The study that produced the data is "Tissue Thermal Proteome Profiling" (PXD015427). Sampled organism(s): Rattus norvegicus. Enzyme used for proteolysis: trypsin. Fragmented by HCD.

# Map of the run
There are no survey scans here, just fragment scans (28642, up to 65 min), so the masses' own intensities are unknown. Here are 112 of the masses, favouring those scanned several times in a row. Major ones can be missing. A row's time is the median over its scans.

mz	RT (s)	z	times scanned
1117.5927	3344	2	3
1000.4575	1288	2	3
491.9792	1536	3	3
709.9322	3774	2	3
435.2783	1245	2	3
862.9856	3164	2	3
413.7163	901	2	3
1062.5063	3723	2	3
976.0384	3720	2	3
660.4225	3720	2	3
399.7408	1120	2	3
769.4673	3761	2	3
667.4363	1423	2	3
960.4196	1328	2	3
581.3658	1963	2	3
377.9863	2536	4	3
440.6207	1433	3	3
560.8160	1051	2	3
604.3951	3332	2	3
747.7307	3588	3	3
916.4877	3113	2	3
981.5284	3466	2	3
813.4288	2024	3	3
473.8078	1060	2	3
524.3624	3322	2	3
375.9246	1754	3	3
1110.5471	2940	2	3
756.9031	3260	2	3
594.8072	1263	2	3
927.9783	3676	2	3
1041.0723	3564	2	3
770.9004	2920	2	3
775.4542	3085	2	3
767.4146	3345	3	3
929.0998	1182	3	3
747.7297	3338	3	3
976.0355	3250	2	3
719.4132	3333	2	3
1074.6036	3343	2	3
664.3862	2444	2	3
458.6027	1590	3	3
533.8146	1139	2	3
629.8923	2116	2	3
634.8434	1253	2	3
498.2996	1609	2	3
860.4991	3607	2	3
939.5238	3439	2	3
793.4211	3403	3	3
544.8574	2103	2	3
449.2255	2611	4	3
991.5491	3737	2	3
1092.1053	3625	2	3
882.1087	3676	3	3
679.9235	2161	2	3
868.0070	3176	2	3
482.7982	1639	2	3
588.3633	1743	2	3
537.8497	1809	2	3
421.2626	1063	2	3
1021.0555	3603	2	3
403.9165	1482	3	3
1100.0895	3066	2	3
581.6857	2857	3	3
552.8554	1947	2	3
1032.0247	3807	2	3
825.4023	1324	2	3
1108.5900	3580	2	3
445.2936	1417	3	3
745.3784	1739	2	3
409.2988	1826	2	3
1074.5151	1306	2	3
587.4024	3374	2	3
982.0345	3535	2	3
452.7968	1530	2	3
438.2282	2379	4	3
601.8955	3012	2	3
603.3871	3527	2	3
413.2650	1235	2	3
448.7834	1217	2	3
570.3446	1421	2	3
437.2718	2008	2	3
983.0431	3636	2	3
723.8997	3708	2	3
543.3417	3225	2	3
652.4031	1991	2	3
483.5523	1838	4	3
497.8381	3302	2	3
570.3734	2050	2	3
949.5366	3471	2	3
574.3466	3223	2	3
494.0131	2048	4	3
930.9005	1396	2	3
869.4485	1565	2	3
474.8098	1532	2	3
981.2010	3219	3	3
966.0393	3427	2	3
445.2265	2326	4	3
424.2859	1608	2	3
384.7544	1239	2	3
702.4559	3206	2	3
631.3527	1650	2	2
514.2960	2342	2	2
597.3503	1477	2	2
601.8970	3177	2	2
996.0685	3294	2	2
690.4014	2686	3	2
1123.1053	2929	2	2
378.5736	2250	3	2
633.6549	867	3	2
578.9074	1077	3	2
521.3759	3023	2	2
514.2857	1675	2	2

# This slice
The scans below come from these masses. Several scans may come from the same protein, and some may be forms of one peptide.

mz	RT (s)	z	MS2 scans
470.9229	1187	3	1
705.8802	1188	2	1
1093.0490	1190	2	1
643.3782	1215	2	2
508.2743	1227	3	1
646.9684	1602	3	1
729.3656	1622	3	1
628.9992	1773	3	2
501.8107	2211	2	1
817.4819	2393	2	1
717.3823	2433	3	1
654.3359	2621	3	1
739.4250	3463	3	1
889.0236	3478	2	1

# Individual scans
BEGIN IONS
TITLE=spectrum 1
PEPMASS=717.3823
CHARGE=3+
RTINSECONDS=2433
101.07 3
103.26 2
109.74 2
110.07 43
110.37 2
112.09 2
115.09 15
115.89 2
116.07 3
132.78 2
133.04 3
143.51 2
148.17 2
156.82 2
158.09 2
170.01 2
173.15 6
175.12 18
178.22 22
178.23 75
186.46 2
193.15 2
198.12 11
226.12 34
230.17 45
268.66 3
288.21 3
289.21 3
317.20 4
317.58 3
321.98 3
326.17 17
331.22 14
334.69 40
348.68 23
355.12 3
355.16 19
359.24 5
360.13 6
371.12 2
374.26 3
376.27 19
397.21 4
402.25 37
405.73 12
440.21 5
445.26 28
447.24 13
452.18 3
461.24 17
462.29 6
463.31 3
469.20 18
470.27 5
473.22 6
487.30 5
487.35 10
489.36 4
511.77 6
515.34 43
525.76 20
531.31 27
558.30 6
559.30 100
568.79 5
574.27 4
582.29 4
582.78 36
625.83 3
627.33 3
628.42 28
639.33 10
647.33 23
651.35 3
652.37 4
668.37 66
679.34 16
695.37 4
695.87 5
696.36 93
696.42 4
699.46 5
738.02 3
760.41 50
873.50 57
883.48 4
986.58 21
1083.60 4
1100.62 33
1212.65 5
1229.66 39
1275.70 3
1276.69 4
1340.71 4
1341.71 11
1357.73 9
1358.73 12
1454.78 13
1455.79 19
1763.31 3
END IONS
Proposed sequence: [+229.1629]-SQNHPQENILLC[+57.0215]QALR (99%)
Marked peaks: 175.12 y1 | 288.21 y2 | 359.24 y3 | 487.30 y4 | 647.33 y5 | 760.41 y6 | 873.50 y7 | 986.58 y8 | 1100.62 y9 | 1229.66 y10 | 1357.73 y11 | 1454.78 y12 | 317.20 b1 | 445.26 b2 | 559.30 b3 | 696.36 b4 | 348.68 b4^2+ | 397.21 b5^2+ | 461.24 b6^2+ | 525.76 b7^2+ | 582.78 b8^2+ | 639.33 b9^2+ | 695.87 b10^2+ | 158.09 y1-NH3 | 470.27 y4-NH3 | 1083.60 y9-NH3 | 1212.65 y10-NH3 | 1340.71 y11-NH3 | 679.34 b4-NH3 | 574.27 b8-NH3^2+ | 289.21 a1 | 531.31 a3 | 668.37 a4 | 198.12 PQ-CO internal | 226.12 PQ internal | 355.16 PQE internal | 360.13 C[+57.0215]QA internal | 469.20 PQEN internal | 473.22 LC[+57.0215]QA internal | 582.29 PQENI internal | 695.37 PQENIL internal | 101.07 Q immonium | 110.07 H immonium | 112.09 R-NH3 immonium | 133.04 C(cam) immonium | 230.17 whole tag | 1358.73 y11 isotope | 1455.79 y12 isotope

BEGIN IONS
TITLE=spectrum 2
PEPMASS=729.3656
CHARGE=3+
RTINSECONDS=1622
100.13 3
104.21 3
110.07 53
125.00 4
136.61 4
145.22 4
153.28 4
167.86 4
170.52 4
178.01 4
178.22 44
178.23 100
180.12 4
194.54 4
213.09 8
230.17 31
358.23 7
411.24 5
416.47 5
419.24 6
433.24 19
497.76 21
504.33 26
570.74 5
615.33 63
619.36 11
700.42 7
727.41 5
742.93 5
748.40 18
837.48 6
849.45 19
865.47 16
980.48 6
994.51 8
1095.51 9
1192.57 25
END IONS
Proposed sequence: [+229.1629]-QQELHEPDMTEDQK[+229.1629] (99%)
Marked peaks: 504.33 y2 | 619.36 y3 | 748.40 y4 | 849.45 y5 | 980.48 y6 | 1095.51 y7 | 1192.57 y8 | 358.23 b1 | 615.33 b3 | 865.47 b5 | 433.24 b5^2+ | 994.51 b6 | 497.76 b6^2+ | 837.48 a5 | 213.09 PD internal | 110.07 H immonium | 230.17 whole tag

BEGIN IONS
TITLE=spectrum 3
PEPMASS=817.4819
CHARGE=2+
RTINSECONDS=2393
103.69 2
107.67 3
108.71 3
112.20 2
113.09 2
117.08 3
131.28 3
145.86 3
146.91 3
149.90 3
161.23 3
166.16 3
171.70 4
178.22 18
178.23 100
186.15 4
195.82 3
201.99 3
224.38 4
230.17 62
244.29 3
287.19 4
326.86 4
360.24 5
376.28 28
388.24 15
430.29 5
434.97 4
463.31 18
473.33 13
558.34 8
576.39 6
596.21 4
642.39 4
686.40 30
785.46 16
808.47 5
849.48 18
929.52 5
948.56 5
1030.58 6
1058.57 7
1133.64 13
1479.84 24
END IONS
Proposed sequence: [+229.1629]-GTLGQVSGELSK[+229.1629] (99%)
Marked peaks: 376.28 y1 | 463.31 y2 | 576.39 y3 | 849.48 y6 | 948.56 y7 | 1133.64 y9 | 287.19 b1 | 388.24 b2 | 558.34 b4 | 686.40 b5 | 785.46 b6 | 929.52 b8 | 1058.57 b9 | 360.24 a2 | 473.33 a3 | 1030.58 a9 | 808.47 precursor-H2O^2+ | 230.17 whole tag

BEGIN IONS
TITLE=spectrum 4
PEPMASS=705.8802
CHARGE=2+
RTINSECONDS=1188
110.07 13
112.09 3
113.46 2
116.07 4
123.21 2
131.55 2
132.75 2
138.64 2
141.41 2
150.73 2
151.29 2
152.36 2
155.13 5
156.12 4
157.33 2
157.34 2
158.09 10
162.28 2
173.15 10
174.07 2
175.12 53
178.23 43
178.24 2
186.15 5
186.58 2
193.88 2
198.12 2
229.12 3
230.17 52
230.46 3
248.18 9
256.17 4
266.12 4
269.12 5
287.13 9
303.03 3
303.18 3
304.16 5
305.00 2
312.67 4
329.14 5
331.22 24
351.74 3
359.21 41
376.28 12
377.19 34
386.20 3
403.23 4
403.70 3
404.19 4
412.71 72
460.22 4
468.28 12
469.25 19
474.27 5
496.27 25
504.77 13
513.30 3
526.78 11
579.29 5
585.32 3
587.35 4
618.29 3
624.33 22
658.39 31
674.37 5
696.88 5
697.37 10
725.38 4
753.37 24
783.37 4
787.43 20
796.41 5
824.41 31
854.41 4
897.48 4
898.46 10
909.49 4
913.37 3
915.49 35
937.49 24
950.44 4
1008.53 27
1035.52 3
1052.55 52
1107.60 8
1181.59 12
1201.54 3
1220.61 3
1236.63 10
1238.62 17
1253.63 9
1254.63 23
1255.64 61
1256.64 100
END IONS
Proposed sequence: [+229.1629]-EHQEALAVER (99%)
Marked peaks: 175.12 y1 | 304.16 y2 | 403.23 y3 | 474.27 y4 | 587.35 y5 | 658.39 y6 | 787.43 y7 | 915.49 y8 | 1052.55 y9 | 526.78 y9^2+ | 359.21 b1 | 496.27 b2 | 624.33 b3 | 753.37 b4 | 824.41 b5 | 412.71 b5^2+ | 937.49 b6 | 469.25 b6^2+ | 1008.53 b7 | 504.77 b7^2+ | 1107.60 b8 | 1236.63 b9 | 158.09 y1-NH3 | 287.13 y2-NH3 | 386.20 y3-NH3 | 897.48 y8-H2O | 898.46 y8-NH3 | 1035.52 y9-NH3 | 403.70 b5-H2O^2+ | 404.19 b5-NH3^2+ | 331.22 a1 | 468.28 a2 | 725.38 a4 | 796.41 a5 | 909.49 a6 | 696.88 precursor-H2O^2+ | 697.37 precursor-NH3^2+ | 229.12 VE internal | 256.17 ALA internal | 266.12 HQ internal | 329.14 QEA internal | 110.07 H immonium | 112.09 R-NH3 immonium | 230.17 whole tag

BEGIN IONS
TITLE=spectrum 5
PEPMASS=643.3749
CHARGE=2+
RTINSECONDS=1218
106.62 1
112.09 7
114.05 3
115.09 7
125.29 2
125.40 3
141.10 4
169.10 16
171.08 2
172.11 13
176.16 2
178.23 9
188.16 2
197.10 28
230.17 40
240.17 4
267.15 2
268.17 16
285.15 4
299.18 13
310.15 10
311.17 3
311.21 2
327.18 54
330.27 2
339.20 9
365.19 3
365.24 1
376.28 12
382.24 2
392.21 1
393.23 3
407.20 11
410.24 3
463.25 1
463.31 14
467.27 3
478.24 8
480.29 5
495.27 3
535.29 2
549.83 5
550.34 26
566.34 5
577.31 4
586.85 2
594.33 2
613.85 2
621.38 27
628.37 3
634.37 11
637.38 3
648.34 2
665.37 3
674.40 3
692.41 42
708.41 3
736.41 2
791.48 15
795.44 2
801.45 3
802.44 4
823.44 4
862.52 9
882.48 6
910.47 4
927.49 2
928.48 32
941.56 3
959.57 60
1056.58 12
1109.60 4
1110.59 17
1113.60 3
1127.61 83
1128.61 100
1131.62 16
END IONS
Proposed sequence: [+42.0106]-AGRPAVAASSK[+229.1629] (99%)
Marked peaks: 376.28 y1 | 463.31 y2 | 550.34 y3 | 621.38 y4 | 692.41 y5 | 791.48 y6 | 862.52 y7 | 959.57 y8 | 480.29 y8^2+ | 586.85 y10^2+ | 114.05 b1 | 171.08 b2 | 327.18 b3 | 495.27 b5 | 594.33 b6 | 665.37 b7 | 736.41 b8 | 823.44 b9 | 910.47 b10 | 674.40 y5-H2O | 941.56 y8-H2O | 549.83 y9-NH3^2+ | 310.15 b3-NH3 | 407.20 b4-NH3 | 478.24 b5-NH3 | 577.31 b6-NH3 | 648.34 b7-NH3 | 299.18 a3 | 467.27 a5 | 566.34 a6 | 637.38 a7 | 708.41 a8 | 795.44 a9 | 882.48 a10 | 634.37 precursor-H2O^2+ | 141.10 PA-CO internal | 169.10 PA internal | 268.17 PAV internal | 339.20 PAVA internal | 410.24 PAVAA internal | 112.09 R-NH3 immonium | 230.17 whole tag

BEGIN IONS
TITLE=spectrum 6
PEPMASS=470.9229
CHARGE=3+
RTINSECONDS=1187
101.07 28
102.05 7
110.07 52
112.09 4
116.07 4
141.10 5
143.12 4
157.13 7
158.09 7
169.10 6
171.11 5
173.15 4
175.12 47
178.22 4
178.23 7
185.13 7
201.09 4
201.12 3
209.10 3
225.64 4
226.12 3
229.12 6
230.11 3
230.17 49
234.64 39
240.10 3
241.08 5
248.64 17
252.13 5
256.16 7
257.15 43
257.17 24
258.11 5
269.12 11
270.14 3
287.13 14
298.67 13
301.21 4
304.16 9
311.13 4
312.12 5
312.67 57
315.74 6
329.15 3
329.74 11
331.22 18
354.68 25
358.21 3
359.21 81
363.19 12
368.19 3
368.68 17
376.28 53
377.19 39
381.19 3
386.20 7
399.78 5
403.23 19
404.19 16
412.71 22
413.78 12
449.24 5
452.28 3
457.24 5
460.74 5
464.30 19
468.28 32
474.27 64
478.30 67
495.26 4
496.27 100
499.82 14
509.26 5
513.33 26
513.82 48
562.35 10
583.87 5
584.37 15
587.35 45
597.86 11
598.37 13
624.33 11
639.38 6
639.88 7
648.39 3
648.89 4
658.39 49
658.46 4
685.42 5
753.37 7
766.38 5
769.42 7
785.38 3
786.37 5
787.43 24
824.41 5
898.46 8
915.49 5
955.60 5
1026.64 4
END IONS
Same neutral mass as scan 4, in a different charge state and at about the same time. The peaks in common include scan 4's y1, y2, y3, y4, y5, y6, y7 and y8.
Proposed sequence: [+229.1629]-EHQEALAVER (99%)
Marked peaks: 175.12 y1 | 304.16 y2 | 403.23 y3 | 474.27 y4 | 587.35 y5 | 658.39 y6 | 787.43 y7 | 915.49 y8 | 359.21 b1 | 496.27 b2 | 248.64 b2^2+ | 624.33 b3 | 312.67 b3^2+ | 753.37 b4 | 377.19 b4^2+ | 824.41 b5 | 412.71 b5^2+ | 158.09 y1-NH3 | 287.13 y2-NH3 | 386.20 y3-NH3 | 457.24 y4-NH3 | 769.42 y7-H2O | 898.46 y8-NH3 | 449.24 y8-H2O^2+ | 368.19 b4-H2O^2+ | 368.68 b4-NH3^2+ | 404.19 b5-NH3^2+ | 460.74 b6-NH3^2+ | 331.22 a1 | 468.28 a2 | 143.12 AV-CO internal | 157.13 AL-CO internal | 171.11 AV internal | 185.13 AL internal | 201.09 EA internal | 201.12 VE-CO internal | 229.12 VE internal | 230.11 QE-CO internal | 240.10 QE-H2O internal | 256.16 ALA internal | 258.11 QE internal | 311.13 QEA-H2O internal | 329.15 QEA internal | 101.07 Q immonium | 102.05 E immonium | 110.07 H immonium | 112.09 R-NH3 immonium | 230.17 whole tag

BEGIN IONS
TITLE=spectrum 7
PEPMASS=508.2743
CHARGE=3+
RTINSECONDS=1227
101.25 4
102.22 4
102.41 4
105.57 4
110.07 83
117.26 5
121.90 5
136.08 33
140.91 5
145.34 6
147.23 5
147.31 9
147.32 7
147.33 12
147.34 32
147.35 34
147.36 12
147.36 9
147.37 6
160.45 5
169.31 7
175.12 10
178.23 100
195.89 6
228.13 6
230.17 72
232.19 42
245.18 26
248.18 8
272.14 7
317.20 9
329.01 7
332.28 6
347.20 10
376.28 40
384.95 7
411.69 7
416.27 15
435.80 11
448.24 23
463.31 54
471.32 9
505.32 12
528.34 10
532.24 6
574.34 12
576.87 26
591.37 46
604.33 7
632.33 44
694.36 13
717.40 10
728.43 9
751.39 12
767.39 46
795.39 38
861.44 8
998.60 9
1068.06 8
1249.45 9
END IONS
Proposed sequence: [+229.1629]-MSPSYHQSK[+229.1629] (98%)
Marked peaks: 376.28 y1 | 463.31 y2 | 591.37 y3 | 728.43 y4 | 448.24 b2 | 632.33 b4 | 795.39 b5 | 574.34 y3-NH3 | 767.39 a5 | 110.07 H immonium | 136.08 Y immonium | 230.17 whole tag

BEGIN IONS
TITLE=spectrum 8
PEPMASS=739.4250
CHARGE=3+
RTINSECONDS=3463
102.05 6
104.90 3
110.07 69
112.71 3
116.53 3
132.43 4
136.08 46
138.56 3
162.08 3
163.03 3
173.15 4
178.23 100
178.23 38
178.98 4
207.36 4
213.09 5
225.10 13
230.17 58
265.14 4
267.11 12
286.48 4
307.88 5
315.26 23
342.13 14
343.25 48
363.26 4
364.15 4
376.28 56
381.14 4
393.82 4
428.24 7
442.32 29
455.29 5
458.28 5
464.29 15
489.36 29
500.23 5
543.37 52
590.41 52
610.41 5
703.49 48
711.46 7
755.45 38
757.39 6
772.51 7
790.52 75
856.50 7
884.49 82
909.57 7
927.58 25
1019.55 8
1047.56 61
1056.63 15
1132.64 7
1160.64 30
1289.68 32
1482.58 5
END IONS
Proposed sequence: [+229.1629]-LVTPDEYLEHSLTLK[+229.1629] (99%)
Marked peaks: 376.28 y1 | 489.36 y2 | 590.41 y3 | 703.49 y4 | 790.52 y5 | 927.58 y6 | 464.29 y6^2+ | 1056.63 y7 | 343.25 b1 | 442.32 b2 | 543.37 b3 | 755.45 b5 | 884.49 b6 | 1047.56 b7 | 1160.64 b8 | 1289.68 b9 | 757.39 b11^2+ | 772.51 y5-H2O | 909.57 y6-H2O | 455.29 y6-H2O^2+ | 315.26 a1 | 856.50 a6 | 1019.55 a7 | 1132.64 a8 | 213.09 PD internal | 225.10 HS internal | 267.11 EH internal | 342.13 PDE internal | 102.05 E immonium | 110.07 H immonium | 136.08 Y immonium | 230.17 whole tag

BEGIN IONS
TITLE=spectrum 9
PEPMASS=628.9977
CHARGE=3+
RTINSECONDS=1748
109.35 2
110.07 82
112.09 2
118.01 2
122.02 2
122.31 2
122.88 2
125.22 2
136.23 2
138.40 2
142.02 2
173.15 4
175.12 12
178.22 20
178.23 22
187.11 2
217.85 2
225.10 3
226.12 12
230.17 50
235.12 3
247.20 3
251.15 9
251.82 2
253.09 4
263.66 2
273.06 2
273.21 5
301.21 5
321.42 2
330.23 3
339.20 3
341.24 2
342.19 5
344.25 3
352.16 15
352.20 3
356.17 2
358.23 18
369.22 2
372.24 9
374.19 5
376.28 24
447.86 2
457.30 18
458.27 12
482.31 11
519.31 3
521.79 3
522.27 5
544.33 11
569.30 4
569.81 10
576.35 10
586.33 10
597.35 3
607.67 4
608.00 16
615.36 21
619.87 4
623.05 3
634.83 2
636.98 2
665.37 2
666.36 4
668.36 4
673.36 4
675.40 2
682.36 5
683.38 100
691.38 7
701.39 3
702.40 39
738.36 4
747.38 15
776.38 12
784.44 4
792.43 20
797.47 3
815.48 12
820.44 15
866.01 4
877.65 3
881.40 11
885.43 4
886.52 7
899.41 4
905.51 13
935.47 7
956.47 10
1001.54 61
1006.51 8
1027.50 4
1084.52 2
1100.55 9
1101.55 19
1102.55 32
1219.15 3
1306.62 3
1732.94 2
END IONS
Proposed sequence: [+229.1629]-QVSASLADHPQLSM[+15.9949]R (99%)
Marked peaks: 175.12 y1 | 522.27 y4 | 747.38 y6 | 374.19 y6^2+ | 358.23 b1 | 457.30 b2 | 544.33 b3 | 615.36 b4 | 702.40 b5 | 815.48 b6 | 886.52 b7 | 1001.54 b8 | 569.81 b9^2+ | 682.36 b11^2+ | 458.27 y4-CH4SO | 586.33 y5-CH4SO | 683.38 y6-CH4SO | 342.19 y6-CH4SO^2+ | 820.44 y7-CH4SO | 935.47 y8-CH4SO | 1006.51 y9-CH4SO | 597.35 b4-H2O | 797.47 b6-H2O | 673.36 b11-H2O^2+ | 330.23 a1 | 607.67 precursor-CH4SO^3+ | 339.20 PQL internal | 110.07 H immonium | 112.09 R-NH3 immonium | 230.17 whole tag

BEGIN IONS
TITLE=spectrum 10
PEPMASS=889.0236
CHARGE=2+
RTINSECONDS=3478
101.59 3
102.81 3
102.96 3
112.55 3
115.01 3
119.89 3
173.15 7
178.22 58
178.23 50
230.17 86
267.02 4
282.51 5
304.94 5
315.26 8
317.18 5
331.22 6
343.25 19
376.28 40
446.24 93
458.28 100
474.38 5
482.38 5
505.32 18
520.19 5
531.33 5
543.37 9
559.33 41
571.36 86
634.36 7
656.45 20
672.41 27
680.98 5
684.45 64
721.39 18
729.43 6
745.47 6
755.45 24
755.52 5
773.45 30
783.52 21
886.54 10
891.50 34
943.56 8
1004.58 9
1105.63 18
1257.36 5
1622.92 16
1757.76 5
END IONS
Proposed sequence: [+229.1629]-TDLLTLGLSEEK[+229.1629] (99%)
Marked peaks: 376.28 y1 | 505.32 y2 | 634.36 y3 | 721.39 y4 | 891.50 y6 | 1004.58 y7 | 1105.63 y8 | 331.22 b1 | 446.24 b2 | 559.33 b3 | 672.41 b4 | 773.45 b5 | 886.54 b6 | 943.56 b7 | 755.45 b5-H2O | 531.33 a3 | 745.47 a5 | 230.17 whole tag

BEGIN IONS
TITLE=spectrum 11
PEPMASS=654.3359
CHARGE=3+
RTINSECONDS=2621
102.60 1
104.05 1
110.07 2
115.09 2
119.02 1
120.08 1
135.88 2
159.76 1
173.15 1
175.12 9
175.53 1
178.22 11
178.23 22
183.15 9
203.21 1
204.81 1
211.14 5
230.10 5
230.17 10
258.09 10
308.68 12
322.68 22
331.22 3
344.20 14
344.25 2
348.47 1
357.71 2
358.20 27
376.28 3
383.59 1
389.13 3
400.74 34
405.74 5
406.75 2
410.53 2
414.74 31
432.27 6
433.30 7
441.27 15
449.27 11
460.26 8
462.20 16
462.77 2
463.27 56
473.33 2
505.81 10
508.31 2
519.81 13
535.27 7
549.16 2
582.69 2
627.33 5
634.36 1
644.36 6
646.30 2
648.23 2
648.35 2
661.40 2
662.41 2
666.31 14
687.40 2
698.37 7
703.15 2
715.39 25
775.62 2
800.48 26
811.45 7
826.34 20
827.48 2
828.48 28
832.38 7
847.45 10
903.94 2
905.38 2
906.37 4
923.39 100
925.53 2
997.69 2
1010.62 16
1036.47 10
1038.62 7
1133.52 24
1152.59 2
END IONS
Proposed sequence: [+229.1629]-REEAIPLPC[+57.0215]MC[+57.0215]VTR (99%)
Marked peaks: 175.12 y1 | 535.27 y4 | 666.31 y5 | 826.34 y6 | 923.39 y7 | 462.20 y7^2+ | 1036.47 y8 | 1133.52 y9 | 644.36 b3 | 322.68 b3^2+ | 715.39 b4 | 358.20 b4^2+ | 828.48 b5 | 414.74 b5^2+ | 925.53 b6 | 463.27 b6^2+ | 1038.62 b7 | 519.81 b7^2+ | 648.35 b9^2+ | 905.38 y7-H2O | 627.33 b3-NH3 | 698.37 b4-NH3 | 811.45 b5-NH3 | 405.74 b5-H2O^2+ | 687.40 a4 | 800.48 a5 | 1010.62 a7 | 183.15 IP-CO internal | 211.14 IP internal | 230.10 PC[+57.0215]-CO internal | 258.09 PC[+57.0215] internal | 389.13 PC[+57.0215]M internal | 549.16 PC[+57.0215]MC[+57.0215] internal | 648.23 PC[+57.0215]MC[+57.0215]V internal | 104.05 M immonium | 230.17 whole tag

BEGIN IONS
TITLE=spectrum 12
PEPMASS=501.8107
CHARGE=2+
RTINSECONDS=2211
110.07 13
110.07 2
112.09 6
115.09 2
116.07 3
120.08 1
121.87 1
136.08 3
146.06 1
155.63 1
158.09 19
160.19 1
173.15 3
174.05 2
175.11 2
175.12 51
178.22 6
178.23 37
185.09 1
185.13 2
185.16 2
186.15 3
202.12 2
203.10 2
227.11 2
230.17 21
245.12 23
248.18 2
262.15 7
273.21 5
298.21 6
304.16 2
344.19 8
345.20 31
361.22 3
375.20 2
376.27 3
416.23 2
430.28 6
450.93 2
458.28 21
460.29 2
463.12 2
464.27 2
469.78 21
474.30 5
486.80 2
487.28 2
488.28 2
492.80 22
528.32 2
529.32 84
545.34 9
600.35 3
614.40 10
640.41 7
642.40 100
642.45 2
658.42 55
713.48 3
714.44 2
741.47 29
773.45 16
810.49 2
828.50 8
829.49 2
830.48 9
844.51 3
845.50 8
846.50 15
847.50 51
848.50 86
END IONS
Proposed sequence: [+229.1629]-DLALVSR (99%)
Marked peaks: 175.12 y1 | 262.15 y2 | 361.22 y3 | 474.30 y4 | 545.34 y5 | 658.42 y6 | 345.20 b1 | 458.28 b2 | 529.32 b3 | 642.40 b4 | 741.47 b5 | 828.50 b6 | 158.09 y1-NH3 | 245.12 y2-NH3 | 344.19 y3-NH3 | 528.32 y5-NH3 | 640.41 y6-H2O | 810.49 b6-H2O | 430.28 a2 | 614.40 a4 | 713.48 a5 | 492.80 precursor-H2O^2+ | 185.13 LA internal | 298.21 LAL internal | 112.09 R-NH3 immonium | 230.17 whole tag

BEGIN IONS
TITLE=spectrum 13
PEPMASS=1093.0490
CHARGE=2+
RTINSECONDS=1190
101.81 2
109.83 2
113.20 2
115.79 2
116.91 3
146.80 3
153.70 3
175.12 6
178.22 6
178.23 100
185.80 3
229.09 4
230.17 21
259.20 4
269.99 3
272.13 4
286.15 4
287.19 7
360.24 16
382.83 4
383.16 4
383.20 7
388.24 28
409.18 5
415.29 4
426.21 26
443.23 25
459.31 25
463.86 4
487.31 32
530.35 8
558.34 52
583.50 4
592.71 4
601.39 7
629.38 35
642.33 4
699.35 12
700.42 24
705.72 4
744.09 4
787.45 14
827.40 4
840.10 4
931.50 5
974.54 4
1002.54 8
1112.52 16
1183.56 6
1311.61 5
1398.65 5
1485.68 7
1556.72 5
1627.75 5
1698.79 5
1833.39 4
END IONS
Proposed sequence: [+229.1629]-GTVAAASSGAAGGGGGGAGAGAPGGGR (99%)
Marked peaks: 175.12 y1 | 443.23 y5 | 642.33 y8 | 699.35 y9 | 827.40 y11 | 1112.52 y16 | 1183.56 y17 | 1311.61 y19 | 1398.65 y20 | 1485.68 y21 | 1556.72 y22 | 1627.75 y23 | 1698.79 y24 | 287.19 b1 | 388.24 b2 | 487.31 b3 | 558.34 b4 | 629.38 b5 | 700.42 b6 | 787.45 b7 | 931.50 b9 | 1002.54 b10 | 272.13 y3-NH3 | 426.21 y5-NH3 | 259.20 a1 | 360.24 a2 | 459.31 a3 | 530.35 a4 | 601.39 a5 | 974.54 a10 | 229.09 GGGG internal | 230.17 whole tag

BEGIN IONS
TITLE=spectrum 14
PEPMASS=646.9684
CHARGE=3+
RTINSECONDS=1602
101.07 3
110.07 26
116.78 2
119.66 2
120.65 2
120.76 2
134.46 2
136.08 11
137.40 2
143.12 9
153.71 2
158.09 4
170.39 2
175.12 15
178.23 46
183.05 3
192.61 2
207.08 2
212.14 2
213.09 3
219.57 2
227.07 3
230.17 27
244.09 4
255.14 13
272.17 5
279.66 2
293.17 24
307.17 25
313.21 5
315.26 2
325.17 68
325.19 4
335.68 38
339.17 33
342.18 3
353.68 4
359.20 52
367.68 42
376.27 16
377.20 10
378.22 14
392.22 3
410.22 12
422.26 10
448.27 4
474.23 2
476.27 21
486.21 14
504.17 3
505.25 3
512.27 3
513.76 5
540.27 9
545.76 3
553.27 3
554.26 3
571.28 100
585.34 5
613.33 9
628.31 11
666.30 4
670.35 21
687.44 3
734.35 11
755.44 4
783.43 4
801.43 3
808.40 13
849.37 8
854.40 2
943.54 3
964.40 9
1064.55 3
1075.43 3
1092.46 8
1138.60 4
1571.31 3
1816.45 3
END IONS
Proposed sequence: [+229.1629]-M[+15.9949]YHGIQDYDPDSPR (99%)
Marked peaks: 175.12 y1 | 272.17 y2 | 359.20 y3 | 474.23 y4 | 571.28 y5 | 849.37 y7 | 964.40 y8 | 1092.46 y9 | 377.20 b1 | 540.27 b2 | 339.17 b3^2+ | 734.35 b4 | 367.68 b4^2+ | 545.76 b7^2+ | 158.09 y1-NH3 | 255.14 y2-NH3 | 342.18 y3-NH3 | 553.27 y5-H2O | 554.26 y5-NH3 | 1075.43 y9-NH3 | 476.27 b2-CH4SO | 613.33 b3-CH4SO | 670.35 b4-CH4SO | 783.43 b5-CH4SO | 512.27 a2 | 213.09 DP internal | 244.09 QD internal | 101.07 Q immonium | 110.07 H immonium | 136.08 Y immonium | 230.17 whole tag

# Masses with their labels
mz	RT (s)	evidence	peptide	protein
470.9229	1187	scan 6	[+229.1629]-EHQEALAVER	Lonp1
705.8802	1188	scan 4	[+229.1629]-EHQEALAVER	Lonp1
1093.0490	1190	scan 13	[+229.1629]-GTVAAASSGAAGGGGGGAGAGAPGGGR	Ints3
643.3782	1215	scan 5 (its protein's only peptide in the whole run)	[+42.0106]-AGRPAVAASSK[+229.1629]	Uqcrb (rests on one peptide)
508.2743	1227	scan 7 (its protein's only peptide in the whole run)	[+229.1629]-MSPSYHQSK[+229.1629]	Vps8 (rests on one peptide)
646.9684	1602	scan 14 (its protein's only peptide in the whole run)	[+229.1629]-M[+15.9949]YHGIQDYDPDSPR	Phyh (rests on one peptide)
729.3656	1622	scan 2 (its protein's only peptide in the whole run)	[+229.1629]-QQELHEPDMTEDQK[+229.1629]	Ivl (rests on one peptide)
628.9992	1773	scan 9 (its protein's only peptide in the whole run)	[+229.1629]-QVSASLADHPQLSM[+15.9949]R	Shbg (rests on one peptide)
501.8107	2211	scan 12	[+229.1629]-DLALVSR	Ints3
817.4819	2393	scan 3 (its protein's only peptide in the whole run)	[+229.1629]-GTLGQVSGELSK[+229.1629]	Setdb1 (rests on one peptide)
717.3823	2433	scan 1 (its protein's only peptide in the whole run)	[+229.1629]-SQNHPQENILLC[+57.0215]QALR	ABRAXAS1 (rests on one peptide)
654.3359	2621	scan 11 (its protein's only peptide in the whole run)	[+229.1629]-REEAIPLPC[+57.0215]MC[+57.0215]VTR	Fbxo30 (rests on one peptide)
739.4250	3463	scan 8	[+229.1629]-LVTPDEYLEHSLTLK[+229.1629]	Gbp2
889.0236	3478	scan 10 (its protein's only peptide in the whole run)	[+229.1629]-TDLLTLGLSEEK[+229.1629]	Commd7 (rests on one peptide)

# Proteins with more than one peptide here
- Scans 12 and 13: 2 peptides of Integrator complex subunit 3 (Ints3, D3ZUT9). These scans cover residues 8-34 and 109-115 of its 1066 residues.